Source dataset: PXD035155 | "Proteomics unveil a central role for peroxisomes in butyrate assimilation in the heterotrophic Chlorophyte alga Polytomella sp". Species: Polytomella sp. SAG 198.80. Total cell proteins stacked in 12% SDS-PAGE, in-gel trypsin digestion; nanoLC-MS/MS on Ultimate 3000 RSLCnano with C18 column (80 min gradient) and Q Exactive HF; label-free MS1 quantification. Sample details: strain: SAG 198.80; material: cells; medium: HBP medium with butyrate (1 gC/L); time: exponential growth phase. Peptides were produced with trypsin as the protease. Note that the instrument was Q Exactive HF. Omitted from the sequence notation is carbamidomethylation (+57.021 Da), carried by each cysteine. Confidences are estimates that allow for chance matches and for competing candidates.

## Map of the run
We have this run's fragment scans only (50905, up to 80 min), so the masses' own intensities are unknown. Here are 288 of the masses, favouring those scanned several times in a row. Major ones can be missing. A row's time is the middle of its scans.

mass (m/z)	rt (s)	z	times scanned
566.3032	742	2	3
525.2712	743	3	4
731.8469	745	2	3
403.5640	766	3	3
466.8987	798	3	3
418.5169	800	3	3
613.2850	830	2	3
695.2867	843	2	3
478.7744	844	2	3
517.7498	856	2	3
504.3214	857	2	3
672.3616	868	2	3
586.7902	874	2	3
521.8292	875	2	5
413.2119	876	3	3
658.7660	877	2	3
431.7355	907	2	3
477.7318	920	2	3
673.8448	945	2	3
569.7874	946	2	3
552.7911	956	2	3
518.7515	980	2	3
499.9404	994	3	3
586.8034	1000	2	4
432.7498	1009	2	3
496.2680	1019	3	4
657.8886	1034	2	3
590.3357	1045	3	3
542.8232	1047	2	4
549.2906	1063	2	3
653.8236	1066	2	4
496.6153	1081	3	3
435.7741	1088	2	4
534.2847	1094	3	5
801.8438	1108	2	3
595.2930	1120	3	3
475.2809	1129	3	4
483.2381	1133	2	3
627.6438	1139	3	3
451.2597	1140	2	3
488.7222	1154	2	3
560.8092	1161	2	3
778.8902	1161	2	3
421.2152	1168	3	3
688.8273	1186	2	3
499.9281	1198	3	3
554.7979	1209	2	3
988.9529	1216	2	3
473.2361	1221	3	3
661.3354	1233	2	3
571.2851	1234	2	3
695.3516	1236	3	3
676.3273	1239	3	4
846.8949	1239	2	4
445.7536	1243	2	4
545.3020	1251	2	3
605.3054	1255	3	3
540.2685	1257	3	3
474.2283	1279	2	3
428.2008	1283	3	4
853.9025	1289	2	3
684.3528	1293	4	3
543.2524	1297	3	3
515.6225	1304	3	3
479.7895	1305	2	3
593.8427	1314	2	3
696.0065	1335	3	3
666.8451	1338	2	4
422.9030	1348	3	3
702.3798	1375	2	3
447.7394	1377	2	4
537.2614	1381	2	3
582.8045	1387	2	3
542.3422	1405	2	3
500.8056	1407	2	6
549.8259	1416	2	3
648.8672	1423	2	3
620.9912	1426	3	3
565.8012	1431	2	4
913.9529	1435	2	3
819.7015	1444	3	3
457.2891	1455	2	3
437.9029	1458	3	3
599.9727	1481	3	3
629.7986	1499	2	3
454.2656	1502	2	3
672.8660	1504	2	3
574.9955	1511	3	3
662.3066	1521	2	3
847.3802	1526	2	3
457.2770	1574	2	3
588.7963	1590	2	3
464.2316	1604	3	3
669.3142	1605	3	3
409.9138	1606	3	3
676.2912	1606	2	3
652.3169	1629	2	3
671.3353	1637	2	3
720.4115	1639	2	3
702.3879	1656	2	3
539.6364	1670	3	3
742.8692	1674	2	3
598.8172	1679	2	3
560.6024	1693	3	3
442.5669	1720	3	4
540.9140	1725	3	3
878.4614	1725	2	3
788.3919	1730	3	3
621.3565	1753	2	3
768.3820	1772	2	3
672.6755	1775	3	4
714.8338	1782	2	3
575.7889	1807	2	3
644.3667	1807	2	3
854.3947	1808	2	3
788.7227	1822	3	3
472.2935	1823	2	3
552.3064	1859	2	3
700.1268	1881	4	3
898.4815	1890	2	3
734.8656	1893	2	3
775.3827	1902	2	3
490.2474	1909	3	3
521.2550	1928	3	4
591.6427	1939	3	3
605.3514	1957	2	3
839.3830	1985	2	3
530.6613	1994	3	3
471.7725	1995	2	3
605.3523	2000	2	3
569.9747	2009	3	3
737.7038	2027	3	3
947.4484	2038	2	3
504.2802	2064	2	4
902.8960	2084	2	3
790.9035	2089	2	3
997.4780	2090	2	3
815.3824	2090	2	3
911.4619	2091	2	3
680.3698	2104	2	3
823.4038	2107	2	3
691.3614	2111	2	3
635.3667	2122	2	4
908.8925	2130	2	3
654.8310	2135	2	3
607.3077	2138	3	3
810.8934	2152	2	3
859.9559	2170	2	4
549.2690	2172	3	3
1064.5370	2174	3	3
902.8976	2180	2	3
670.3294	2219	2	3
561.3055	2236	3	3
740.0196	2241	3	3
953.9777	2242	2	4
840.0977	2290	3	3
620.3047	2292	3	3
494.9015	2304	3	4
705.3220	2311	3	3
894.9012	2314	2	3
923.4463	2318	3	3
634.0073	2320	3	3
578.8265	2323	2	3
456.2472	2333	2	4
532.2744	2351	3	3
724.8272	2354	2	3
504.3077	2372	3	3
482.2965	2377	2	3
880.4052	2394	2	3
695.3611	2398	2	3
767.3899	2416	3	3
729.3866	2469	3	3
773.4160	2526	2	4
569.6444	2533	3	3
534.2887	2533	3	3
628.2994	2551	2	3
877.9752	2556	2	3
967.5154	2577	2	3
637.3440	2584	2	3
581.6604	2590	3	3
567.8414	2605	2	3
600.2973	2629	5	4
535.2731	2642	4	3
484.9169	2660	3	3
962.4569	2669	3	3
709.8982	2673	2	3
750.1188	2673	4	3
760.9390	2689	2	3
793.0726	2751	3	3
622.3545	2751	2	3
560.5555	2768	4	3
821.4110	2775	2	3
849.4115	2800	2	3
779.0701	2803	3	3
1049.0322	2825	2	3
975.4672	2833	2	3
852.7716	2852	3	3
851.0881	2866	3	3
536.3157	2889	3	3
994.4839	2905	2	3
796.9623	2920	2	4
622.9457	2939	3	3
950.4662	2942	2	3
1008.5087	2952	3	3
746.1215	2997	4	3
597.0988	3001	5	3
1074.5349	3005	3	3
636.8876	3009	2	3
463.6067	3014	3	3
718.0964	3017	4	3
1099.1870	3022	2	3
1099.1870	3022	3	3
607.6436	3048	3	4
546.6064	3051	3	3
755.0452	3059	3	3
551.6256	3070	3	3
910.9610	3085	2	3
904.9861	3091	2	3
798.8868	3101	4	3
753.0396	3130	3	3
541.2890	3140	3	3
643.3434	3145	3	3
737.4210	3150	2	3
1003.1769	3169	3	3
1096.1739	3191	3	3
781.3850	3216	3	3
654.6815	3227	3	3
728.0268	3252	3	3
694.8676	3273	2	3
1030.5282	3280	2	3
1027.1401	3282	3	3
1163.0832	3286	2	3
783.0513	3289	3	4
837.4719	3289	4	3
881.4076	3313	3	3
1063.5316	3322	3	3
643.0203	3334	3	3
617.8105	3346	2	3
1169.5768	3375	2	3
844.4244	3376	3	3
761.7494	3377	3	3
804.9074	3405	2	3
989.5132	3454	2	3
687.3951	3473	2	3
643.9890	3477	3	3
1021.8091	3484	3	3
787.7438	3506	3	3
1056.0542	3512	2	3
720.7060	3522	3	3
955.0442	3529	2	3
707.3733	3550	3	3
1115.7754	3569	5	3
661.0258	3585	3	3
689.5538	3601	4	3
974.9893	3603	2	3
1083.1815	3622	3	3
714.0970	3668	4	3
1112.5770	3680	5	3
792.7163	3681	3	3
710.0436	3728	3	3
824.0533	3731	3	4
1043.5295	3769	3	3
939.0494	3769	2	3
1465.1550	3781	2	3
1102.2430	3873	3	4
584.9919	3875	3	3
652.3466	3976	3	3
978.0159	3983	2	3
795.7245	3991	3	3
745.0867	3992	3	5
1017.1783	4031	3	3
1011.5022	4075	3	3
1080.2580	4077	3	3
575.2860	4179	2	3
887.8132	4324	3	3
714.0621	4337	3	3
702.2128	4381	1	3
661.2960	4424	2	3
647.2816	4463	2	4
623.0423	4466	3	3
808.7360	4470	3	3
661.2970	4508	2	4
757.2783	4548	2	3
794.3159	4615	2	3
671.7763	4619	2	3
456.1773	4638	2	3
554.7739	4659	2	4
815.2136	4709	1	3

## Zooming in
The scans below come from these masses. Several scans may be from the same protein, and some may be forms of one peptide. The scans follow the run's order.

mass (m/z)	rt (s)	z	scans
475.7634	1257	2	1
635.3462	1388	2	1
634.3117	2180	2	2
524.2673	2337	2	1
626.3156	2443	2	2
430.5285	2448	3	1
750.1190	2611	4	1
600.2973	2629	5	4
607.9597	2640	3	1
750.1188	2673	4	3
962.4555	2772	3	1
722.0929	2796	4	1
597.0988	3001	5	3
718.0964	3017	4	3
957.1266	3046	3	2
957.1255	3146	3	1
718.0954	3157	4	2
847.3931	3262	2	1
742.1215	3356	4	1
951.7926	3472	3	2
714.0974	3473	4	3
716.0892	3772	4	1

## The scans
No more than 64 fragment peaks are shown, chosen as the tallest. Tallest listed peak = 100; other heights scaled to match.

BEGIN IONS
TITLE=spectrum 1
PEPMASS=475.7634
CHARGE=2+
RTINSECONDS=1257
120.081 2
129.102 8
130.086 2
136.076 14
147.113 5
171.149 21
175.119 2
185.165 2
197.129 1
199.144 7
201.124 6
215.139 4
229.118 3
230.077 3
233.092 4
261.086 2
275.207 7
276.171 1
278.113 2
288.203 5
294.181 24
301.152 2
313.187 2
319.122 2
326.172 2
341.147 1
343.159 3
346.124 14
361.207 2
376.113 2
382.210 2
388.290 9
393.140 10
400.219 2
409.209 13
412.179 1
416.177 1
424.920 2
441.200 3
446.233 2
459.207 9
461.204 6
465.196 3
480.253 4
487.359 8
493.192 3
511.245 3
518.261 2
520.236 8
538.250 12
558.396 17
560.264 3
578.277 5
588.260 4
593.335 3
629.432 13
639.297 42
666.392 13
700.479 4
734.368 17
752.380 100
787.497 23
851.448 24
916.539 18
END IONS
Top candidate: VVLTEDFK (0.99)
From: Enoyl reductase (ER) domain-containing protein (PPAR00522_LOCUS15430, A0A7S0VAU5, Polytomella parva)
Annotation: 120.081 [imm. F]; 129.102 [y1-H2O]; 130.086 [y1-NH3]; 147.113 [y1]; 171.149 [a2]; 197.129 [LT-H2O internal]; 199.144 [b2]; 215.139 [LT internal]; 276.171 [y2-H2O]; 294.181 [y2]; 346.124 [TED internal]; 409.209 [y3]; 459.207 [LTED internal]; 493.192 [TEDF internal]; 520.236 [y4-H2O]; 538.250 [y4]; 639.297 [y5]; 734.368 [y6-H2O]; 752.380 [y6]; 851.448 [y7]

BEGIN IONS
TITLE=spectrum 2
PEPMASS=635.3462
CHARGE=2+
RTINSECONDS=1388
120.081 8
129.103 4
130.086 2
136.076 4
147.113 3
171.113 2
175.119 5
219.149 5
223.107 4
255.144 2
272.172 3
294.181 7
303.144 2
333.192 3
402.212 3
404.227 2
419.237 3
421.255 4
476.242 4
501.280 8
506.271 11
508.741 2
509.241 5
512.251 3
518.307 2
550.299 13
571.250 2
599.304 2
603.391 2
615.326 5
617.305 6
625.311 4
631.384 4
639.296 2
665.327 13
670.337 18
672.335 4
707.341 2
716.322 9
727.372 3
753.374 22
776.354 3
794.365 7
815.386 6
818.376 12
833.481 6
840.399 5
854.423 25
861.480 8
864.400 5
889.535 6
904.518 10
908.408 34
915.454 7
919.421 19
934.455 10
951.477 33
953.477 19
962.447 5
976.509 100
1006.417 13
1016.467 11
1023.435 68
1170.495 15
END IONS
Relative to scan 1, this peptide measures about 319.17 Da heavier. The peaks in common include scan 1's y1, y2 and y5. Moved by the same mass: that scan's b2 to 518.307 (b4 here).
Top candidate: YRVVLTEDFK (0.99)
From: Enoyl reductase (ER) domain-containing protein (PPAR00522_LOCUS15430, A0A7S0VAU5, Polytomella parva)
Annotation: 120.081 [imm. F]; 129.103 [y1-H2O]; 130.086 [y1-NH3]; 136.076 [imm. Y]; 147.113 [y1]; 294.181 [y2]; 303.144 [b2-NH3]; 402.212 [b3-NH3]; 419.237 [b3]; 501.280 [b4-NH3]; 518.307 [b4]; 603.391 [a5]; 631.384 [b5]; 639.296 [y5]; 833.481 [a7]; 861.480 [b7]; 976.509 [b8]

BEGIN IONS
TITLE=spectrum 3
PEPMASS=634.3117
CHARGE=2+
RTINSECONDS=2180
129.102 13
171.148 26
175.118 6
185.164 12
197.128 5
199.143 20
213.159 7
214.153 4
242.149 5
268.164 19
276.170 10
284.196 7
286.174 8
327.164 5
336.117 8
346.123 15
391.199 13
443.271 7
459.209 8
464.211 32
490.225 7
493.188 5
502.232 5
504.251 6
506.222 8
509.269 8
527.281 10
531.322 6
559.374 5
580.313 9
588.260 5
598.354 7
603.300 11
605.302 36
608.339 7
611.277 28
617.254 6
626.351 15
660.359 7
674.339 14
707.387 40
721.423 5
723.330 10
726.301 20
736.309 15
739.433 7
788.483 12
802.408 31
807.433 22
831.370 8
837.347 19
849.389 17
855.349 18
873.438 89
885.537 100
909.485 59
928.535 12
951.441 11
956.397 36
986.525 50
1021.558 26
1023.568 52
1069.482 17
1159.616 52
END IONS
Relative to scan 1, the neutral mass is about 317.10 Da heavier. The peaks in common include scan 1's b2. Moved by the same mass: scan 1's y1 to 464.211 (y3 here), y2 to 611.277 (y4 here), y3 to 726.301 (y5 here), y4 to 855.349 (y6 here), y5 to 956.397 (y7 here).
Top candidate: VVLTEDFKDW(+15.99) (0.75)
From: Enoyl reductase (ER) domain-containing protein (PPAR00522_LOCUS15430, A0A7S0VAU5, Polytomella parva), if the peptide is right
Annotation: 171.148 [a2]; 199.143 [b2]; 336.117 [y2]; 464.211 [y3]; 611.277 [y4]; 726.301 [y5]; 837.347 [y6-H2O]; 855.349 [y6]; 956.397 [y7]; 1069.482 [y8]

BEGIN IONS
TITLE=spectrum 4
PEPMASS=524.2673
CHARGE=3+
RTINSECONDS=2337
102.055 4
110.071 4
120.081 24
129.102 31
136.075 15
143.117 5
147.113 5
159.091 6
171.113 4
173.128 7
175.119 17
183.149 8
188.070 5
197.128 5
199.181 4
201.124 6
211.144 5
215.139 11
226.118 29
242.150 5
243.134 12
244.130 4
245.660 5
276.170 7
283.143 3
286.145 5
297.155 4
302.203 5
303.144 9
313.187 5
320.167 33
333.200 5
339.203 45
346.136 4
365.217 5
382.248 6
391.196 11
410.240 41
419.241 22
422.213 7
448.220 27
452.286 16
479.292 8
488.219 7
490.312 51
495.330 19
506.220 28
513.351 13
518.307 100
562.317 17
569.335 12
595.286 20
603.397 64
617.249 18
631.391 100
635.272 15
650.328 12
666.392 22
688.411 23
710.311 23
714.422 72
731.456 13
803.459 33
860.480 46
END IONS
Relative to scan 2, this peptide measures about 301.10 Da heavier. Recurring here: that scan's b3, b4 and b5. Moved by the same mass: scan 2's y1 to 448.220 (y3 here), y2 to 595.286 (y4 here).
Top candidate: YRVVLTEDFKDW (0.99)
From: Enoyl reductase (ER) domain-containing protein (PPAR00522_LOCUS15430, A0A7S0VAU5, Polytomella parva)
Annotation: 102.055 [imm. E]; 120.081 [imm. F]; 136.075 [imm. Y]; 159.091 [imm. W]; 303.144 [b2-NH3]; 320.167 [b2]; 391.196 [DFK internal]; 419.241 [b3]; 448.220 [y3]; 490.312 [a4]; 506.220 [DFKD internal]; 518.307 [b4]; 595.286 [y4]; 603.397 [a5]; 631.391 [b5]; 710.311 [y5]; 714.422 [b6-H2O]

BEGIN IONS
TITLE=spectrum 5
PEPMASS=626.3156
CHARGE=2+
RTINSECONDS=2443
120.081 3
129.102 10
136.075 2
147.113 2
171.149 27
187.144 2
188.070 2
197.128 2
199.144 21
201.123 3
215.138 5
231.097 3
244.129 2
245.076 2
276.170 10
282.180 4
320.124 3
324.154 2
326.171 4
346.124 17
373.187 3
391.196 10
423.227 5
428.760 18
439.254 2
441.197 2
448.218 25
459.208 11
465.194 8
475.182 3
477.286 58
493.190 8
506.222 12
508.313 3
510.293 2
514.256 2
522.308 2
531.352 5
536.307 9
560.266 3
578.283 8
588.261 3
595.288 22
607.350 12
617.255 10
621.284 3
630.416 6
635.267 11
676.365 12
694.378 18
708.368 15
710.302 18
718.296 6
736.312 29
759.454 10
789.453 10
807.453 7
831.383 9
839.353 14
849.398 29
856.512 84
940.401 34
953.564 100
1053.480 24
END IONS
Compared with scan 1, the neutral mass is about 301.10 Da heavier. The peaks in common include scan 1's b2. Shifted by that mass: scan 1's y1 to 448.218 (y3 here), y2 to 595.288 (y4 here), y3 to 710.302 (y5 here), y4 to 839.353 (y6 here), y5 to 940.401 (y7 here).
Top candidate: VVLTEDFKDW (0.99)
From: Enoyl reductase (ER) domain-containing protein (PPAR00522_LOCUS15430, A0A7S0VAU5, Polytomella parva)
Annotation: 120.081 [imm. F]; 171.149 [a2]; 199.144 [b2]; 320.124 [y2]; 346.124 [TED internal]; 391.196 [DFK internal]; 448.218 [y3]; 459.208 [LTED internal]; 493.190 [TEDF internal]; 506.222 [DFKD internal]; 595.288 [y4]; 710.302 [y5]; 839.353 [y6]; 940.401 [y7]; 1053.480 [y8]

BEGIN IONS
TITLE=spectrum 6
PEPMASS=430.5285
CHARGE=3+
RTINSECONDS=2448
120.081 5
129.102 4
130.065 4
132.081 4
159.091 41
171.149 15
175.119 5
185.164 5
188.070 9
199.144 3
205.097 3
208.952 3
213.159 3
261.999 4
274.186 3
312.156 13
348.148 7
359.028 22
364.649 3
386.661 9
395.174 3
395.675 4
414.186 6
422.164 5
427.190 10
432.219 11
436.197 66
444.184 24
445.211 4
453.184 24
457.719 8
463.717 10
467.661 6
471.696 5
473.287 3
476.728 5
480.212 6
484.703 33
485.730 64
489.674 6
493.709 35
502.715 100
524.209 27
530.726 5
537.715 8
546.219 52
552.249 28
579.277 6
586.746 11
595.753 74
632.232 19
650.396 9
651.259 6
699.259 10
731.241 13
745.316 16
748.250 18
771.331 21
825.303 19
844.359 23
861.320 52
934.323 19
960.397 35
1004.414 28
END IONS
Top candidate: VVLTEDFKDW with a calcium ion in place of two protons (+37.947 Da); the site is not settled (0.90)
From: Enoyl reductase (ER) domain-containing protein (PPAR00522_LOCUS15430, A0A7S0VAU5, Polytomella parva)
Annotation: 120.081 [imm. F]; 159.091 [imm. W]; 171.149 [a2]; 199.144 [b2]; 205.097 [y1]; 476.728 [b8-H2O^2]; 485.730 [b8^2]; 489.674 [y7^2]; 537.715 [y8-NH3^2]; 546.219 [y8^2]; 586.746 [y9-H2O^2]; 595.753 [y9^2]; 731.241 [y5-NH3]; 748.250 [y5]

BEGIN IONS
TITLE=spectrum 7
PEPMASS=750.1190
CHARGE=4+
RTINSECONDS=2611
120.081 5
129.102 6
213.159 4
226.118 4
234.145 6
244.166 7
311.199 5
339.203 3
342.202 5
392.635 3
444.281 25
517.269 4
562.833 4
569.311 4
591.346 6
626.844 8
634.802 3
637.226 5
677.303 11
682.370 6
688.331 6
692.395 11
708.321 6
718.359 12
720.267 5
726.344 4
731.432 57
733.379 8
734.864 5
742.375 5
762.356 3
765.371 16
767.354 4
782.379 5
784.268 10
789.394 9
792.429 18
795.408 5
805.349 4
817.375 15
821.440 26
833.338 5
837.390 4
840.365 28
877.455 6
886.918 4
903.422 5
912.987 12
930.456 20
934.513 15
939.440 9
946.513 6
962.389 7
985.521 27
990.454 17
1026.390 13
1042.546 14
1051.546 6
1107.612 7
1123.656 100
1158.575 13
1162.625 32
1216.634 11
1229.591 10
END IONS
Top candidate: KDM(+15.99)MDM(+15.99)LEFAGLHGVKPMIETFPLSK (0.45) or KDMM(+15.99)DM(+15.99)LEFAGLHGVKPMIETFPLSK (0.40)
From: Enoyl reductase (ER) domain-containing protein (PPAR00522_LOCUS15430, A0A7S0VAU5, Polytomella parva)
Annotation for the first candidate: 120.081 [imm. F]; 129.102 [y1-H2O]; 226.118 [b2-H2O]; 234.145 [y2]; 392.635 [b6^2]; 444.281 [y4]; 591.346 [y5]; 637.226 [b5]; 692.395 [y6]; 720.267 [b6-CH4SO]; 726.344 [b19^3]; 784.268 [b6]; 792.429 [y14^2]; 821.440 [y7]; 934.513 [y8]; 962.389 [b8-CH4SO]; 1026.390 [b8]; 1042.546 [y19-NH3^2]; 1107.612 [y20^2]; 1162.625 [y10]

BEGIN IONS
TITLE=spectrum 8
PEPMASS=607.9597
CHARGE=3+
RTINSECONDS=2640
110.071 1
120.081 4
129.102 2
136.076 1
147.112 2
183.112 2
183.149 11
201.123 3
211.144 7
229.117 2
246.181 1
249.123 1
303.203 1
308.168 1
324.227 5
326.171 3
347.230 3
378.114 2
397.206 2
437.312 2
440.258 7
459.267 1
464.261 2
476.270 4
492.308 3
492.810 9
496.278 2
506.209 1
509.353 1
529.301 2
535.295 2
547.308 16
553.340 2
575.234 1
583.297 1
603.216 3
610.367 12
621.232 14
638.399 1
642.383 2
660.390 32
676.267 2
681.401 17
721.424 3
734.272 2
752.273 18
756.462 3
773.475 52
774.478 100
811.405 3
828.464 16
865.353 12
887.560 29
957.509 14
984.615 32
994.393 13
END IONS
Top candidate: KDMMDMLEFAGLHGVK (0.99)
From: Enoyl reductase (ER) domain-containing protein (PPAR00522_LOCUS15430, A0A7S0VAU5, Polytomella parva)
Annotation: 110.071 [imm. H]; 120.081 [imm. F]; 129.102 [y1-H2O]; 147.112 [y1]; 246.181 [y2]; 303.203 [y3]; 308.168 [GLH internal]; 378.114 [DMM internal]; 440.258 [y4]; 506.209 [b4]; 553.340 [y5]; 603.216 [b5-H2O]; 610.367 [y6]; 621.232 [b5]; 681.401 [y7]; 734.272 [b6-H2O]; 752.273 [b6]; 828.464 [y8]; 865.353 [b7]; 957.509 [y9]; 994.393 [b8]

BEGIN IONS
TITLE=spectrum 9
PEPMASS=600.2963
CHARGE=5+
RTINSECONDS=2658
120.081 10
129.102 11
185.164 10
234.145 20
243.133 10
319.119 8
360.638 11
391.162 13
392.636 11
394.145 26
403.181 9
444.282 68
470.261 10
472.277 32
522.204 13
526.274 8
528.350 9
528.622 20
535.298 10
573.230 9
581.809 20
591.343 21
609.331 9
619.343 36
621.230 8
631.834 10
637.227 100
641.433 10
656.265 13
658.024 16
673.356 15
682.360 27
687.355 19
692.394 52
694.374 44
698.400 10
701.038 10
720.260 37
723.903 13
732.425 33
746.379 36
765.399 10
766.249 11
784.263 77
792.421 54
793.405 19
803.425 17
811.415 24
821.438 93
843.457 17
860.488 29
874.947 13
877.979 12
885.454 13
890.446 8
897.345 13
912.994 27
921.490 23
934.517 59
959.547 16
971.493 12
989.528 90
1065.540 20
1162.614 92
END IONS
Top candidate: KDM(+15.99)MDM(+15.99)LEFAGLHGVKPMIETFPLSK (0.90) or KDMM(+15.99)DM(+15.99)LEFAGLHGVKPMIETFPLSK (0.05)
From: Enoyl reductase (ER) domain-containing protein (PPAR00522_LOCUS15430, A0A7S0VAU5, Polytomella parva)
Annotation for the first candidate: 120.081 [imm. F]; 129.102 [y1-H2O]; 234.145 [y2]; 243.133 [LE internal]; 319.119 [b5^2]; 391.162 [b3]; 392.636 [b6^2]; 444.282 [y4]; 522.204 [b4]; 528.622 [y14^3]; 573.230 [b5-CH4SO]; 581.809 [y10^2]; 591.343 [y5]; 637.227 [b5]; 658.024 [y18^3]; 692.394 [y6]; 701.038 [y19^3]; 720.260 [b6-CH4SO]; 723.903 [y13^2]; 766.249 [b6-H2O]; 784.263 [b6]; 792.421 [y14^2]; 803.425 [y7-H2O]; 821.438 [y7]; 897.345 [b7]; 912.994 [y17^2]; 934.517 [y8]; 1162.614 [y10]

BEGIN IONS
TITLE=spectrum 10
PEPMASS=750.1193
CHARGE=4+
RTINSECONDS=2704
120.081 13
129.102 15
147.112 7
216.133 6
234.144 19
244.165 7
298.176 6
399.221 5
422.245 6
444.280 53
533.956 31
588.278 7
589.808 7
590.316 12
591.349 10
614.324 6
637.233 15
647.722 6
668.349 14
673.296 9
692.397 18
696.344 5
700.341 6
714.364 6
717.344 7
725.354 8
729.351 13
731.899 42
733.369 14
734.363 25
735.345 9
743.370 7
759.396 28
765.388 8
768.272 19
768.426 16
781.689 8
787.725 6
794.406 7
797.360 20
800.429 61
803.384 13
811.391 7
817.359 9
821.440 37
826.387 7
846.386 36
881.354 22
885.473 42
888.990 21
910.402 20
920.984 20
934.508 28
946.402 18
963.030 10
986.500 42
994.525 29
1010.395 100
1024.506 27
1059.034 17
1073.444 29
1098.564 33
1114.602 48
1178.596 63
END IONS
The same neutral mass as scan 9, in a different charge state. A modification may sit on another residue here, which would move the fragments between the two sites. Shared peaks include scan 9's b5, y2, y4, y5, y6 and y7.
Top candidate: KDM(+15.99)MDMLEFAGLHGVKPM(+15.99)IETFPLSK (0.50) or KDMM(+15.99)DMLEFAGLHGVKPM(+15.99)IETFPLSK (0.45)
From: Enoyl reductase (ER) domain-containing protein (PPAR00522_LOCUS15430, A0A7S0VAU5, Polytomella parva)
Annotation for the first candidate: 120.081 [imm. F]; 129.102 [y1-H2O]; 147.112 [y1]; 216.133 [a2]; 234.144 [y2]; 298.176 [PLS internal]; 444.280 [y4]; 533.956 [y14^3]; 589.808 [y10^2]; 591.349 [y5]; 637.233 [b5]; 692.397 [y6]; 731.899 [y13^2]; 768.272 [b6]; 768.426 [y14-CH4SO^2]; 800.429 [y14^2]; 817.359 [b7-CH4SO]; 821.440 [y7]; 846.386 [b15^2]; 881.354 [b7]; 885.473 [y16^2]; 946.402 [b8-CH4SO]; 994.525 [y18^2]; 1010.395 [b8]; 1178.596 [y10]

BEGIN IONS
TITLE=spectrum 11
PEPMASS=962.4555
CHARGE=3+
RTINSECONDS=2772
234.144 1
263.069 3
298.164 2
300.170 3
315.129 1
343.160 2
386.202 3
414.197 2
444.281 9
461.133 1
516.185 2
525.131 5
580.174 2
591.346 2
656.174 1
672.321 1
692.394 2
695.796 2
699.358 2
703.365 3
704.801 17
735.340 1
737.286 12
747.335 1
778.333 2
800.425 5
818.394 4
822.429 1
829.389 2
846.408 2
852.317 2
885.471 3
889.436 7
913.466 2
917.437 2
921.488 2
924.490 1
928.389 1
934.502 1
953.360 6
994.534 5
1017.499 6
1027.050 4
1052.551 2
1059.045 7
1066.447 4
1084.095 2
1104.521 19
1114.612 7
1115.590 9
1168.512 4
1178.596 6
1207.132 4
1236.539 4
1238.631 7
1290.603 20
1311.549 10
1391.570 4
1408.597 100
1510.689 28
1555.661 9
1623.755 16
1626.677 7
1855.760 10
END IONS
Top candidate: DMM(+31.99)DMLEFAGLHGVKPM(+15.99)IETFPLSK (0.25) or DM(+31.99)MDMLEFAGLHGVKPM(+15.99)IETFPLSK (0.15)
From: Enoyl reductase (ER) domain-containing protein (PPAR00522_LOCUS15430, A0A7S0VAU5, Polytomella parva), if the peptide is right
Annotation for the first candidate: 234.144 [y2]; 444.281 [y4]; 525.131 [b4]; 591.346 [y5]; 656.174 [b5]; 692.394 [y6]; 800.425 [y14^2]; 885.471 [y16^2]; 934.502 [y8]; 994.534 [y18^2]; 1027.050 [y19-CH4SO^2]; 1059.045 [y19^2]; 1114.612 [y10-CH4SO]; 1115.590 [y20^2]; 1178.596 [y10]; 1238.631 [y22^2]

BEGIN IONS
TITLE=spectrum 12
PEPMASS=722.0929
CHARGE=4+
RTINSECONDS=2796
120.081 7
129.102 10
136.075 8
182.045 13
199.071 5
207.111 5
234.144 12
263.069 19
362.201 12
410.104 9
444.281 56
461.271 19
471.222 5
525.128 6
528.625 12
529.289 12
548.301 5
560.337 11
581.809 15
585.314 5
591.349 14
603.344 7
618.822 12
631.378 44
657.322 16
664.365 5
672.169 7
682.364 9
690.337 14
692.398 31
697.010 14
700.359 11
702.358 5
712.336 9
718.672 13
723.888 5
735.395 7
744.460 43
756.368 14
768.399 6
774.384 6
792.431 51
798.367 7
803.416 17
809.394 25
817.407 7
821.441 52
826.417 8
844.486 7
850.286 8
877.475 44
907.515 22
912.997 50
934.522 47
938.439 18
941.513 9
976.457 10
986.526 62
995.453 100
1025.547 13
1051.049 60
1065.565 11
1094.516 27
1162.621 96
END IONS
Compared with scan 9, this peptide measures about 112.10 Da lighter. Recurring here: that scan's y6, y7, y8, y10, y10^2, y14^2, y14^3 and y17^2. Shifted by that mass: that scan's b4 to 410.104 (b3 here), b5 to 525.128 (b4 here), b6 to 672.169 (b5 here).
Top candidate: DMM(+31.99)DM(+15.99)LEFAGLHGVKPMIETFPLSK (0.60) or DM(+31.99)MDM(+15.99)LEFAGLHGVKPMIETFPLSK (0.25)
From: Enoyl reductase (ER) domain-containing protein (PPAR00522_LOCUS15430, A0A7S0VAU5, Polytomella parva)
Annotation for the first candidate: 120.081 [imm. F]; 129.102 [y1-H2O]; 234.144 [y2]; 263.069 [DM(+15.99) internal]; 410.104 [b3]; 444.281 [y4]; 525.128 [b4]; 528.625 [y14^3]; 581.809 [y10^2]; 591.349 [y5]; 672.169 [b5]; 692.398 [y6]; 792.431 [y14^2]; 803.416 [y7-H2O]; 821.441 [y7]; 877.475 [y16^2]; 912.997 [y17^2]; 934.522 [y8]; 986.526 [y18^2]; 1051.049 [y19^2]; 1065.565 [y9]; 1162.621 [y10]

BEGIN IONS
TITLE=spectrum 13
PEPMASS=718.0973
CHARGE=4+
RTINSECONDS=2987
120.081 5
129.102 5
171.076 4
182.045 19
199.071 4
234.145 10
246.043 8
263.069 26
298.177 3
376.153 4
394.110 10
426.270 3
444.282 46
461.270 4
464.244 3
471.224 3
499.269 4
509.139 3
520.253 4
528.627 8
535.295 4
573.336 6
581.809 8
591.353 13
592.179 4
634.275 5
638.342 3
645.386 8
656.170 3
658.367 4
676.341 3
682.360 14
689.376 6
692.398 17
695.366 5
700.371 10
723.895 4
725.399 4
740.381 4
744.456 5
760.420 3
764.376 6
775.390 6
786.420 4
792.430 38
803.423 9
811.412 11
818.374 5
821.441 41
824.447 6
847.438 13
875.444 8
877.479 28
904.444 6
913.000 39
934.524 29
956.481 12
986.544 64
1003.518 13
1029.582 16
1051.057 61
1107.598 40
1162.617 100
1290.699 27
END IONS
Relative to scan 9, the neutral mass is about 128.09 Da lighter. Shared peaks include that scan's y7, y8, y10, y10^2, y13^2, y14^2, y14^3 and y17^2. Moved by the same mass: that scan's b3 to 263.069 (b2 here), b4 to 394.110 (b3 here), b5 to 509.139 (b4 here), b6 to 656.170 (b5 here).
Top candidate: DM(+15.99)MDM(+15.99)LEFAGLHGVKPMIETFPLSK (0.98)
From: Enoyl reductase (ER) domain-containing protein (PPAR00522_LOCUS15430, A0A7S0VAU5, Polytomella parva)
Annotation: 120.081 [imm. F]; 129.102 [y1-H2O]; 199.071 [b2-CH4SO]; 234.145 [y2]; 263.069 [b2]; 298.177 [PLS internal]; 376.153 [DM(+15.99)L internal]; 394.110 [b3]; 426.270 [y4-H2O]; 444.282 [y4]; 471.224 [PMIE internal]; 509.139 [b4]; 528.627 [y14^3]; 573.336 [y5-H2O]; 581.809 [y10^2]; 591.353 [y5]; 656.170 [b5]; 692.398 [y6]; 723.895 [y13^2]; 792.430 [y14^2]; 803.423 [y7-H2O]; 821.441 [y7]; 877.479 [y16^2]; 913.000 [y17^2]; 934.524 [y8]; 986.544 [y18^2]; 1051.057 [y19^2]; 1107.598 [y20^2]; 1162.617 [y10]; 1290.699 [y11]

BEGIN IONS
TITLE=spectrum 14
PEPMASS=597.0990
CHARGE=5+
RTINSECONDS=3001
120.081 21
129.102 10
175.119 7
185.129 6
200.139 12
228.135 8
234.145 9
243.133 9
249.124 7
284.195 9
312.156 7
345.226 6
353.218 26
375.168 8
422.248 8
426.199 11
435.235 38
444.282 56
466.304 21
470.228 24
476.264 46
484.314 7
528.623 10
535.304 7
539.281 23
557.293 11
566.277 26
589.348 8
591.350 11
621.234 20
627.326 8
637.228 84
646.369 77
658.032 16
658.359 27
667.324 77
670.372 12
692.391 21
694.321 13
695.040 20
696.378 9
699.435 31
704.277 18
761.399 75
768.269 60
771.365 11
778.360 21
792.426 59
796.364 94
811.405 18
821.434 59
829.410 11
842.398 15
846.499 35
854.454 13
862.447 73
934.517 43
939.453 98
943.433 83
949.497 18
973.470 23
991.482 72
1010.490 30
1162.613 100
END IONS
Top candidate: KDMM(+15.99)DMLEFAGLHGVKPMIETFPLSK (0.40) or KDMMDM(+15.99)LEFAGLHGVKPMIETFPLSK (0.30) or KDM(+15.99)MDMLEFAGLHGVKPMIETFPLSK (0.20)
From: Enoyl reductase (ER) domain-containing protein (PPAR00522_LOCUS15430, A0A7S0VAU5, Polytomella parva)
Annotation for the first candidate: 120.081 [imm. F]; 129.102 [y1-H2O]; 234.145 [y2]; 375.168 [b3]; 422.248 [HGVK internal]; 444.282 [y4]; 528.623 [y14^3]; 591.350 [y5]; 637.228 [b5]; 658.032 [y18^3]; 692.391 [y6]; 768.269 [b6]; 792.426 [y14^2]; 821.434 [y7]; 934.517 [y8]; 1162.613 [y10]

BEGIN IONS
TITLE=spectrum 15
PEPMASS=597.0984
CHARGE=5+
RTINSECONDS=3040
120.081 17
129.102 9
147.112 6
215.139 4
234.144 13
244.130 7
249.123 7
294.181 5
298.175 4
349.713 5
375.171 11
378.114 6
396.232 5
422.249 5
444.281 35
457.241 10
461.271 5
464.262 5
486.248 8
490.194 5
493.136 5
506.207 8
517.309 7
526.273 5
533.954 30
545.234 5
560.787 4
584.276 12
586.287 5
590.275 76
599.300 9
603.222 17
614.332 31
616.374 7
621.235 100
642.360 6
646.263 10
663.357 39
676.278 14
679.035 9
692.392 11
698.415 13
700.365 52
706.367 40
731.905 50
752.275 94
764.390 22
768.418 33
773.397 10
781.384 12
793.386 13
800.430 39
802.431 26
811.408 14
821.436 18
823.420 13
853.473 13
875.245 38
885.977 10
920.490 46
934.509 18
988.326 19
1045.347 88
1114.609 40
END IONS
Against scan 9, this peptide measures about 15.99 Da lighter. Shared peaks include scan 9's y2, y4, y6, y7 and y8. Moved by the same mass: scan 9's b3 to 375.171, b4 to 506.207, b5 to 621.235.
Top candidate: KDMMDMLEFAGLHGVKPM(+15.99)IETFPLSK (0.99)
From: Enoyl reductase (ER) domain-containing protein (PPAR00522_LOCUS15430, A0A7S0VAU5, Polytomella parva)
Annotation: 120.081 [imm. F]; 129.102 [y1-H2O]; 147.112 [y1]; 234.144 [y2]; 244.130 [b2]; 249.123 [TF internal]; 298.175 [PLS internal]; 375.171 [b3]; 378.114 [DMM internal]; 422.249 [HGVK internal]; 444.281 [y4]; 506.207 [b4]; 533.954 [y14^3]; 603.222 [b5-H2O]; 614.332 [y17^3]; 621.235 [b5]; 663.357 [y18^3]; 692.392 [y6]; 706.367 [y19^3]; 731.905 [y13^2]; 752.275 [b6]; 800.430 [y14^2]; 821.436 [y7]; 934.509 [y8]; 1114.609 [y10-CH4SO]

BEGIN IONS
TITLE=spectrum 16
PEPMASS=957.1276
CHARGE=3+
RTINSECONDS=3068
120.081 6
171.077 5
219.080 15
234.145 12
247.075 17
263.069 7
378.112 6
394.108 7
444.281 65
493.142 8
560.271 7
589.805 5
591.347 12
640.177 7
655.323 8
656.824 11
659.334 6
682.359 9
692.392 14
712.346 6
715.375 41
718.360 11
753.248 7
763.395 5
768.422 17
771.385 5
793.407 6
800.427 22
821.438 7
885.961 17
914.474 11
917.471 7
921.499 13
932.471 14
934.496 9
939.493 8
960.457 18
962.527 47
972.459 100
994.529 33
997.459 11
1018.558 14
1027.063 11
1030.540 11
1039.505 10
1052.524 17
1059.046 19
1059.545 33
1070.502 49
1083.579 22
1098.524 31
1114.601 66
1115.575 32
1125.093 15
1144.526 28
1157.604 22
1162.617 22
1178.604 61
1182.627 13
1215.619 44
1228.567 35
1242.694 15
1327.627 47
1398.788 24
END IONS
The same neutral mass as scan 13, in a different charge state. A modification may sit on another residue here, which would move the fragments between the two sites. Recurring here: that scan's y2, y4, y5, y6 and y7.
Top candidate: DMMDM(+15.99)LEFAGLHGVKPM(+15.99)IETFPLSK (0.85) or DMM(+15.99)DMLEFAGLHGVKPM(+15.99)IETFPLSK (0.10)
From: Enoyl reductase (ER) domain-containing protein (PPAR00522_LOCUS15430, A0A7S0VAU5, Polytomella parva)
Annotation for the first candidate: 120.081 [imm. F]; 219.080 [a2]; 234.145 [y2]; 247.075 [b2]; 378.112 [b3]; 394.108 [MDM(+15.99) internal]; 444.281 [y4]; 493.142 [b4]; 589.805 [y10^2]; 591.347 [y5]; 640.177 [b5]; 692.392 [y6]; 753.248 [b6]; 800.427 [y14^2]; 821.438 [y7]; 962.527 [y18-CH4SO^2]; 994.529 [y18^2]; 1059.046 [y19^2]; 1059.545 [y19^2 13C]; 1114.601 [y10-CH4SO]; 1115.575 [y20^2]; 1178.604 [y10]; 1242.694 [y11-CH4SO]; 1398.788 [y13-CH4SO]

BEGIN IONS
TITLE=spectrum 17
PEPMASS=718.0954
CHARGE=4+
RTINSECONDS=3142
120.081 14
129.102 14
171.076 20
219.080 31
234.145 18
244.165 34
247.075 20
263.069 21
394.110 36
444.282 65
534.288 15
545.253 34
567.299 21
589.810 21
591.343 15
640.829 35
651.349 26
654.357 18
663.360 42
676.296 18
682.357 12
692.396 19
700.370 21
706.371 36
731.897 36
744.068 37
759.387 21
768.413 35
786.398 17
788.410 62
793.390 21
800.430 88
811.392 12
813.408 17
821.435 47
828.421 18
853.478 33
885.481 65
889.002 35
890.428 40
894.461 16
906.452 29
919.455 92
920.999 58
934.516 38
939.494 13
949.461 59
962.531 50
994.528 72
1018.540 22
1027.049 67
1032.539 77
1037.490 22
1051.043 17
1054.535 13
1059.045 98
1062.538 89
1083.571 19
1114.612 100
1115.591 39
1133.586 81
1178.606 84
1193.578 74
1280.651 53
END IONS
Same precursor as scan 13, but 3 min later. A modification may sit on another residue here, which would move the fragments between the two sites. The peaks in common include that scan's b3, y2, y4, y5, y6, y7 and y8.
Top candidate: DMM(+15.99)DMLEFAGLHGVKPM(+15.99)IETFPLSK (0.55) or DM(+15.99)MDMLEFAGLHGVKPM(+15.99)IETFPLSK (0.25) or DMMDM(+15.99)LEFAGLHGVKPM(+15.99)IETFPLSK (0.20)
From: Enoyl reductase (ER) domain-containing protein (PPAR00522_LOCUS15430, A0A7S0VAU5, Polytomella parva)
Annotation for the first candidate: 120.081 [imm. F]; 129.102 [y1-H2O]; 219.080 [a2]; 234.145 [y2]; 247.075 [b2]; 394.110 [b3]; 444.282 [y4]; 589.810 [y10^2]; 591.343 [y5]; 663.360 [y18^3]; 692.396 [y6]; 706.371 [y19^3]; 731.897 [y13^2]; 744.068 [y20^3]; 800.430 [y14^2]; 821.435 [y7]; 853.478 [y16-CH4SO^2]; 885.481 [y16^2]; 889.002 [y17-CH4SO^2]; 920.999 [y17^2]; 934.516 [y8]; 962.531 [y18-CH4SO^2]; 994.528 [y18^2]; 1027.049 [y19-CH4SO^2]; 1059.045 [y19^2]; 1114.612 [y10-CH4SO]; 1115.591 [y20^2]; 1178.606 [y10]

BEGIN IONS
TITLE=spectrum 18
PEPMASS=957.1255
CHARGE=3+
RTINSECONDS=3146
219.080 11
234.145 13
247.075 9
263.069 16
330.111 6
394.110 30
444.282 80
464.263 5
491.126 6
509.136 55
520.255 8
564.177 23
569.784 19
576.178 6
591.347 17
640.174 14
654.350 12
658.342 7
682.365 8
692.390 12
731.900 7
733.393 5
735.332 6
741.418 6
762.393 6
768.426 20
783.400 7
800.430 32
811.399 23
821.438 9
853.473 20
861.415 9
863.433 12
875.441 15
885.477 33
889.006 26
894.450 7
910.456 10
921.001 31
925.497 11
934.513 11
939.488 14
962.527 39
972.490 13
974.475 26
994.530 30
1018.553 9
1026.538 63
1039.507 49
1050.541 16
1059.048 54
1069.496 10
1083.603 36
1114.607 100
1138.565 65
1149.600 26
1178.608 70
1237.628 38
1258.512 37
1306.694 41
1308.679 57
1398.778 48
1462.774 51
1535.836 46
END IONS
Same neutral mass as scan 13, at another charge, but 3 min later. A modification may sit on another residue here, which would move the fragments between the two sites. Recurring here: that scan's b3, b4, y2, y4, y5, y6, y7 and y8.
Top candidate: DM(+15.99)MDMLEFAGLHGVKPM(+15.99)IETFPLSK (0.80) or DMM(+15.99)DMLEFAGLHGVKPM(+15.99)IETFPLSK (0.20)
From: Enoyl reductase (ER) domain-containing protein (PPAR00522_LOCUS15430, A0A7S0VAU5, Polytomella parva)
Annotation for the first candidate: 234.145 [y2]; 263.069 [b2]; 330.111 [b3-CH4SO]; 394.110 [b3]; 444.282 [y4]; 491.126 [b4-H2O]; 509.136 [b4]; 576.178 [b5-CH4SO]; 591.347 [y5]; 640.174 [b5]; 692.390 [y6]; 731.900 [y13^2]; 735.332 [PM(+15.99)IETF internal]; 768.426 [y14-CH4SO^2]; 800.430 [y14^2]; 821.438 [y7]; 885.477 [y16^2]; 889.006 [y17-CH4SO^2]; 921.001 [y17^2]; 934.513 [y8]; 994.530 [y18^2]; 1050.541 [y19-NH3^2]; 1059.048 [y19^2]; 1114.607 [y10-CH4SO]; 1178.608 [y10]; 1306.694 [y11]; 1462.774 [y13]

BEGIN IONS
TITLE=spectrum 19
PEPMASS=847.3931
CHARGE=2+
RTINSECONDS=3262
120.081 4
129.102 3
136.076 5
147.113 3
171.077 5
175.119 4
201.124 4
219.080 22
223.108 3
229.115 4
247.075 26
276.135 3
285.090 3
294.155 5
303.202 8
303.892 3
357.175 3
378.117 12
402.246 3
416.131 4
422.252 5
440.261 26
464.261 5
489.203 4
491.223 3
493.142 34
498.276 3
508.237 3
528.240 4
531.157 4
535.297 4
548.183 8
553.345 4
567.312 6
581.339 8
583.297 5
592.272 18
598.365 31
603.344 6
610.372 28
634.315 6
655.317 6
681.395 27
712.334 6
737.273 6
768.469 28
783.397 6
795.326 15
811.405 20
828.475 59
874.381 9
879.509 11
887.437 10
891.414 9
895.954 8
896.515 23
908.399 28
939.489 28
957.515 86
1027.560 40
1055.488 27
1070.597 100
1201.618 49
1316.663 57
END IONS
Compared with scan 8, the neutral mass is about 128.09 Da lighter. The peaks in common include that scan's y1, y3, y4, y5, y6, y7, y8 and y9. Shifted by that mass: scan 8's b4 to 378.117 (b3 here), b5 to 493.142 (b4 here), b7 to 737.273 (b6 here).
Top candidate: DMMDMLEFAGLHGVK (0.99)
From: Enoyl reductase (ER) domain-containing protein (PPAR00522_LOCUS15430, A0A7S0VAU5, Polytomella parva)
Annotation: 120.081 [imm. F]; 129.102 [y1-H2O]; 147.113 [y1]; 219.080 [a2]; 247.075 [b2]; 276.135 [FAG internal]; 294.155 [HGV internal]; 303.202 [y3]; 378.117 [b3]; 422.252 [y4-H2O]; 440.261 [y4]; 489.203 [DMLE internal]; 493.142 [b4]; 553.345 [y5]; 610.372 [y6]; 681.395 [y7]; 737.273 [b6]; 828.475 [y8]; 957.515 [y9]; 1070.597 [y10]; 1316.663 [y12]

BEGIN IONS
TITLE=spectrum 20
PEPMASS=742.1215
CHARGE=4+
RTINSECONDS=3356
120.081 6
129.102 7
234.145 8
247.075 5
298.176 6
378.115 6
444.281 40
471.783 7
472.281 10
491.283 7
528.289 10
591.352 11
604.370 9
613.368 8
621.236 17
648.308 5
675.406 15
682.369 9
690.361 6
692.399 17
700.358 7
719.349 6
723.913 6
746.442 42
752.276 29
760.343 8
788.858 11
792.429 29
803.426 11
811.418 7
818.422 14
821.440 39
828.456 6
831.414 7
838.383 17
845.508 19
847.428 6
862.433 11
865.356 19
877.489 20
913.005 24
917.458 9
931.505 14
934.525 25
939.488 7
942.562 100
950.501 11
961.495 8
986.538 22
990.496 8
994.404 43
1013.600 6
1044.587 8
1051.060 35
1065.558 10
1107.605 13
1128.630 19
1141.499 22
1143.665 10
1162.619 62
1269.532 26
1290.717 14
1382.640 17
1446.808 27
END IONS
Against scan 15, this peptide measures about 16.00 Da lighter. The peaks in common include that scan's b5, b6, y2, y4, y6, y7 and y8. Shifted by that mass, divided by the ion's charge: that scan's y13^2 to 723.913, y14^2 to 792.429.
Top candidate: KDMMDMLEFAGLHGVKPMIETFPLSK (0.99)
From: Enoyl reductase (ER) domain-containing protein (PPAR00522_LOCUS15430, A0A7S0VAU5, Polytomella parva)
Annotation: 120.081 [imm. F]; 129.102 [y1-H2O]; 234.145 [y2]; 247.075 [DM internal]; 298.176 [PLS internal]; 378.115 [DMM internal]; 444.281 [y4]; 591.352 [y5]; 621.236 [b5]; 692.399 [y6]; 723.913 [y13^2]; 752.276 [b6]; 760.343 [b13^2]; 788.858 [b14^2]; 792.429 [y14^2]; 803.426 [y7-H2O]; 821.440 [y7]; 838.383 [b15^2]; 865.356 [b7]; 877.489 [y16^2]; 913.005 [y17^2]; 934.525 [y8]; 986.538 [y18^2]; 994.404 [b8]; 1051.060 [y19^2]; 1065.558 [y9]; 1107.605 [y20^2]; 1162.619 [y10]; 1269.532 [b11]; 1290.717 [y11]; 1446.808 [y13]

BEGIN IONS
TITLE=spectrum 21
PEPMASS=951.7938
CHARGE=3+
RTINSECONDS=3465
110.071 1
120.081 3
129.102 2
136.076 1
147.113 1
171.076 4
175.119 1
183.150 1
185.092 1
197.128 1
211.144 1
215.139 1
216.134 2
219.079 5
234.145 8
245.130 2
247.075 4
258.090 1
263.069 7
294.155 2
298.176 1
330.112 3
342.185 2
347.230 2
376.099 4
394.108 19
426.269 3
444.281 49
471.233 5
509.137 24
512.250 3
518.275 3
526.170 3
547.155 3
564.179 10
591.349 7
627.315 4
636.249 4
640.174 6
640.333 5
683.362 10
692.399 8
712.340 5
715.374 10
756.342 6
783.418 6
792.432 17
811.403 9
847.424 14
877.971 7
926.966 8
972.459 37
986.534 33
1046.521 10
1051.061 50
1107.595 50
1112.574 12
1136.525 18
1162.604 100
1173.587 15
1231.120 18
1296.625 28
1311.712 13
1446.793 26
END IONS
Relative to scan 13, this peptide measures about 16.00 Da lighter. Recurring here: that scan's y4, y5, y6, y10, y14^2, y18^2, y19^2 and y20^2. Moved by the same mass: scan 13's b5 to 640.174.
Top candidate: DM(+15.99)MDMLEFAGLHGVKPMIETFPLSK (0.60) or DMM(+15.99)DMLEFAGLHGVKPMIETFPLSK (0.40)
From: Enoyl reductase (ER) domain-containing protein (PPAR00522_LOCUS15430, A0A7S0VAU5, Polytomella parva)
Annotation for the first candidate: 110.071 [imm. H]; 120.081 [imm. F]; 129.102 [y1-H2O]; 147.113 [y1]; 183.150 [PL-CO internal]; 211.144 [PL internal]; 216.134 [y2-H2O]; 219.079 [MD-CO internal]; 234.145 [y2]; 245.130 [ML internal]; 247.075 [MD internal]; 263.069 [b2]; 294.155 [HGV internal]; 298.176 [PLS internal]; 330.112 [b3-CH4SO]; 342.185 [PMI internal]; 347.230 [y3]; 376.099 [b3-H2O]; 394.108 [b3]; 426.269 [y4-H2O]; 444.281 [y4]; 509.137 [b4]; 591.349 [y5]; 640.174 [b5]; 692.399 [y6]; 783.418 [y14-H2O^2]; 792.432 [y14^2]; 986.534 [y18^2]; 1051.061 [y19^2]; 1107.595 [y20^2]; 1162.604 [y10]; 1446.793 [y13]

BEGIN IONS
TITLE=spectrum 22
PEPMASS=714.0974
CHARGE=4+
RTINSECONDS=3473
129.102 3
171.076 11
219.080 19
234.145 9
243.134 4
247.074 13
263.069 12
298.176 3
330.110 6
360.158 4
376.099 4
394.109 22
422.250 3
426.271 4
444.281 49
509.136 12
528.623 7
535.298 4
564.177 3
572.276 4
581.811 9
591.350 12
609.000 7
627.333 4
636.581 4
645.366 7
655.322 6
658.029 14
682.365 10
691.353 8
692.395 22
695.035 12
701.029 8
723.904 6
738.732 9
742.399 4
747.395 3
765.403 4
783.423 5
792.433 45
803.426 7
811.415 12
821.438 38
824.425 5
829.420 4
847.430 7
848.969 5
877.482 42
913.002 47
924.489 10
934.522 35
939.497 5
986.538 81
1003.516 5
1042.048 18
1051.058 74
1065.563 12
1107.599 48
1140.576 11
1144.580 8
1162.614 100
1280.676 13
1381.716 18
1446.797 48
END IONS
Compared with scan 13, this peptide measures about 16.00 Da lighter. Recurring here: scan 13's y13^2, y14^2, y14^3, y16^2, y17^2, y18^2, y19^2 and y20^2. Shifted by that mass: that scan's b2 to 247.074.
Top candidate: DMM(+15.99)DMLEFAGLHGVKPMIETFPLSK (0.90) or DM(+15.99)MDMLEFAGLHGVKPMIETFPLSK (0.10)
From: Enoyl reductase (ER) domain-containing protein (PPAR00522_LOCUS15430, A0A7S0VAU5, Polytomella parva)
Annotation for the first candidate: 129.102 [y1-H2O]; 219.080 [a2]; 234.145 [y2]; 243.134 [LE internal]; 247.074 [b2]; 263.069 [M(+15.99)D internal]; 298.176 [PLS internal]; 330.110 [b3-CH4SO]; 360.158 [DML internal]; 376.099 [b3-H2O]; 394.109 [b3]; 422.250 [HGVK internal]; 426.271 [y4-H2O]; 444.281 [y4]; 509.136 [b4]; 528.623 [y14^3]; 572.276 [PMIET internal]; 581.811 [y10^2]; 591.350 [y5]; 609.000 [y17^3]; 658.029 [y18^3]; 692.395 [y6]; 723.904 [y13^2]; 738.732 [y20^3]; 783.423 [y14-H2O^2]; 792.433 [y14^2]; 803.426 [y7-H2O]; 821.438 [y7]; 848.969 [y15^2]; 877.482 [y16^2]; 913.002 [y17^2]; 934.522 [y8]; 986.538 [y18^2]; 1042.048 [y19-H2O^2]; 1051.058 [y19^2]; 1065.563 [y9]; 1107.599 [y20^2]; 1162.614 [y10]; 1446.797 [y13]

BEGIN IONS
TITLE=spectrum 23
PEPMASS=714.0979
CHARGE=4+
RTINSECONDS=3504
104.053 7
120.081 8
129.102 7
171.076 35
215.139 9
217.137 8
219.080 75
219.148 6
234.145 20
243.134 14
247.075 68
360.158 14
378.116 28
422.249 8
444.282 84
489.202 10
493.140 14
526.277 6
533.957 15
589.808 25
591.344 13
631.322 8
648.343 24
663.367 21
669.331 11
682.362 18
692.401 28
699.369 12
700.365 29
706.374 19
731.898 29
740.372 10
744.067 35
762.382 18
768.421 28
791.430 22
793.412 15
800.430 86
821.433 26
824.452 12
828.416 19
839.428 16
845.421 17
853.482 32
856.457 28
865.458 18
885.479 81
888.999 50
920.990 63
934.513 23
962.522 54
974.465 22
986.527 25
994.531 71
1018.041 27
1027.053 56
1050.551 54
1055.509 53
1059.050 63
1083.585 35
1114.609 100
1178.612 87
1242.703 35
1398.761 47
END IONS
Same precursor as scan 22. A modification may sit on another residue here, which would move the fragments between the two sites. Shared peaks include scan 22's b2, y2, y4, y5, y6, y7 and y8.
Top candidate: DMMDMLEFAGLHGVKPM(+15.99)IETFPLSK (0.99)
From: Enoyl reductase (ER) domain-containing protein (PPAR00522_LOCUS15430, A0A7S0VAU5, Polytomella parva)
Annotation: 104.053 [imm. M]; 120.081 [imm. F]; 129.102 [y1-H2O]; 215.139 [LE-CO internal]; 219.080 [a2]; 234.145 [y2]; 243.134 [LE internal]; 247.075 [b2]; 360.158 [DML internal]; 378.116 [b3]; 422.249 [HGVK internal]; 444.282 [y4]; 489.202 [DMLE internal]; 493.140 [b4]; 533.957 [y14^3]; 589.808 [y10^2]; 591.344 [y5]; 663.367 [y18^3]; 692.401 [y6]; 706.374 [y19^3]; 731.898 [y13^2]; 744.067 [y20^3]; 791.430 [y14-H2O^2]; 800.430 [y14^2]; 821.433 [y7]; 853.482 [y16-CH4SO^2]; 885.479 [y16^2]; 888.999 [y17-CH4SO^2]; 920.990 [y17^2]; 934.513 [y8]; 994.531 [y18^2]; 1027.053 [y19-CH4SO^2]; 1050.551 [y19-NH3^2]; 1059.050 [y19^2]; 1114.609 [y10-CH4SO]; 1178.612 [y10]; 1242.703 [y11-CH4SO]

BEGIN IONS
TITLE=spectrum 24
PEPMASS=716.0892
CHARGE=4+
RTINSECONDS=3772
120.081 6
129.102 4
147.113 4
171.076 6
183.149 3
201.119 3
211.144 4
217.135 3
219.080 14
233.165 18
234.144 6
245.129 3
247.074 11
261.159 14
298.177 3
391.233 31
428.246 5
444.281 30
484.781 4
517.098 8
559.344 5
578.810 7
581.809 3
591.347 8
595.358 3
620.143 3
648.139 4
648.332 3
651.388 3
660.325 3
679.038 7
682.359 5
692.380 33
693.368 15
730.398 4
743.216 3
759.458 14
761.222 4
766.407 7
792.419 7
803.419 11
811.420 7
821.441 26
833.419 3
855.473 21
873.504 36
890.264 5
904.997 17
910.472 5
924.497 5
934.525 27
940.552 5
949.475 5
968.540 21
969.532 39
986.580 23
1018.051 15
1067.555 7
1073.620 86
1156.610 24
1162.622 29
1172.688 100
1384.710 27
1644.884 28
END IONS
Against scan 23, the neutral mass is about 7.97 Da heavier. The peaks in common include that scan's b2, y2, y4, y5, y7 and y8.
Top candidate: DMMDMLEFAGLHGVKPMIETFPLSK and an aluminium ion in place of three protons (+23.958 Da), position not fixed by the fragments (0.90)
From: Enoyl reductase (ER) domain-containing protein (PPAR00522_LOCUS15430, A0A7S0VAU5, Polytomella parva)
Annotation: 120.081 [imm. F]; 129.102 [y1-H2O]; 147.113 [y1]; 219.080 [a2]; 234.144 [y2]; 247.074 [b2]; 298.177 [PLS internal]; 444.281 [y4]; 517.098 [b4]; 581.809 [y10^2]; 591.347 [y5]; 620.143 [a5]; 648.139 [b5]; 743.216 [b6-H2O]; 761.222 [b6]; 803.419 [y7-H2O]; 821.441 [y7]; 890.264 [b7]; 934.525 [y8]; 1162.622 [y10]

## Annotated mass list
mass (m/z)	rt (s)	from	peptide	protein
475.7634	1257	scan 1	VVLTEDFK	Enoyl reductase (ER) domain-containing protein (A0A7S0VAU5)
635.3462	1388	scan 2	YRVVLTEDFK	Enoyl reductase (ER) domain-containing protein (A0A7S0VAU5)
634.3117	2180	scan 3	VVLTEDFKDW(+15.99) (uncertain)	Enoyl reductase (ER) domain-containing protein (A0A7S0VAU5), if the peptide is right
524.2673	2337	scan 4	YRVVLTEDFKDW	Enoyl reductase (ER) domain-containing protein (A0A7S0VAU5)
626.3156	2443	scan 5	VVLTEDFKDW	Enoyl reductase (ER) domain-containing protein (A0A7S0VAU5)
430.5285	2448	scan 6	VVLTEDFKDW, carrying a calcium ion in place of two protons (+37.947 Da) at an undetermined site	Enoyl reductase (ER) domain-containing protein (A0A7S0VAU5)
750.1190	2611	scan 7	KDM(+15.99)MDM(+15.99)LEFAGLHGVKPMIETFPLSK (site uncertain)	Enoyl reductase (ER) domain-containing protein (A0A7S0VAU5)
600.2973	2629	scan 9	KDM(+15.99)MDM(+15.99)LEFAGLHGVKPMIETFPLSK (site uncertain)	Enoyl reductase (ER) domain-containing protein (A0A7S0VAU5)
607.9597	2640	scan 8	KDMMDMLEFAGLHGVK	Enoyl reductase (ER) domain-containing protein (A0A7S0VAU5)
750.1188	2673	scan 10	KDM(+15.99)MDMLEFAGLHGVKPM(+15.99)IETFPLSK (site uncertain)	Enoyl reductase (ER) domain-containing protein (A0A7S0VAU5)
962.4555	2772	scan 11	DMM(+31.99)DMLEFAGLHGVKPM(+15.99)IETFPLSK (only a guess)	Enoyl reductase (ER) domain-containing protein (A0A7S0VAU5), if the peptide is right
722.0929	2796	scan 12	DMM(+31.99)DM(+15.99)LEFAGLHGVKPMIETFPLSK (site uncertain)	Enoyl reductase (ER) domain-containing protein (A0A7S0VAU5)
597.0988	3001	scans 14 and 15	KDMMDMLEFAGLHGVKPM(+15.99)IETFPLSK	Enoyl reductase (ER) domain-containing protein (A0A7S0VAU5)
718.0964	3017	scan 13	DM(+15.99)MDM(+15.99)LEFAGLHGVKPMIETFPLSK	Enoyl reductase (ER) domain-containing protein (A0A7S0VAU5)
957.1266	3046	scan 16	DMMDM(+15.99)LEFAGLHGVKPM(+15.99)IETFPLSK (site uncertain)	Enoyl reductase (ER) domain-containing protein (A0A7S0VAU5)
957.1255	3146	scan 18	DM(+15.99)MDMLEFAGLHGVKPM(+15.99)IETFPLSK (site uncertain)	Enoyl reductase (ER) domain-containing protein (A0A7S0VAU5)
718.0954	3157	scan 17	DMM(+15.99)DMLEFAGLHGVKPM(+15.99)IETFPLSK (site uncertain)	Enoyl reductase (ER) domain-containing protein (A0A7S0VAU5)
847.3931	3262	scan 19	DMMDMLEFAGLHGVK	Enoyl reductase (ER) domain-containing protein (A0A7S0VAU5)
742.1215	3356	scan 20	KDMMDMLEFAGLHGVKPMIETFPLSK	Enoyl reductase (ER) domain-containing protein (A0A7S0VAU5)
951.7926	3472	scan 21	DM(+15.99)MDMLEFAGLHGVKPMIETFPLSK (site uncertain)	Enoyl reductase (ER) domain-containing protein (A0A7S0VAU5)
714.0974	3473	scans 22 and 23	DMMDMLEFAGLHGVKPM(+15.99)IETFPLSK	Enoyl reductase (ER) domain-containing protein (A0A7S0VAU5)
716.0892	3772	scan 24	DMMDMLEFAGLHGVKPMIETFPLSK with an aluminium ion in place of three protons (+23.958 Da); the site is not settled	Enoyl reductase (ER) domain-containing protein (A0A7S0VAU5)

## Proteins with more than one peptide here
- Scans 1, 2, 4, 5, 6, 7, 8, 9, 10, 12, 13, 14, 15, 16, 17, 18, 19, 20, 21, 22, 23 and 24: 8 peptides of Enoyl reductase (ER) domain-containing protein (PPAR00522_LOCUS15430, A0A7S0VAU5, Polytomella parva). These scans cover residues 374-399 and 414-425 of its 425 residues. Scans 3 and 11 may belong here too.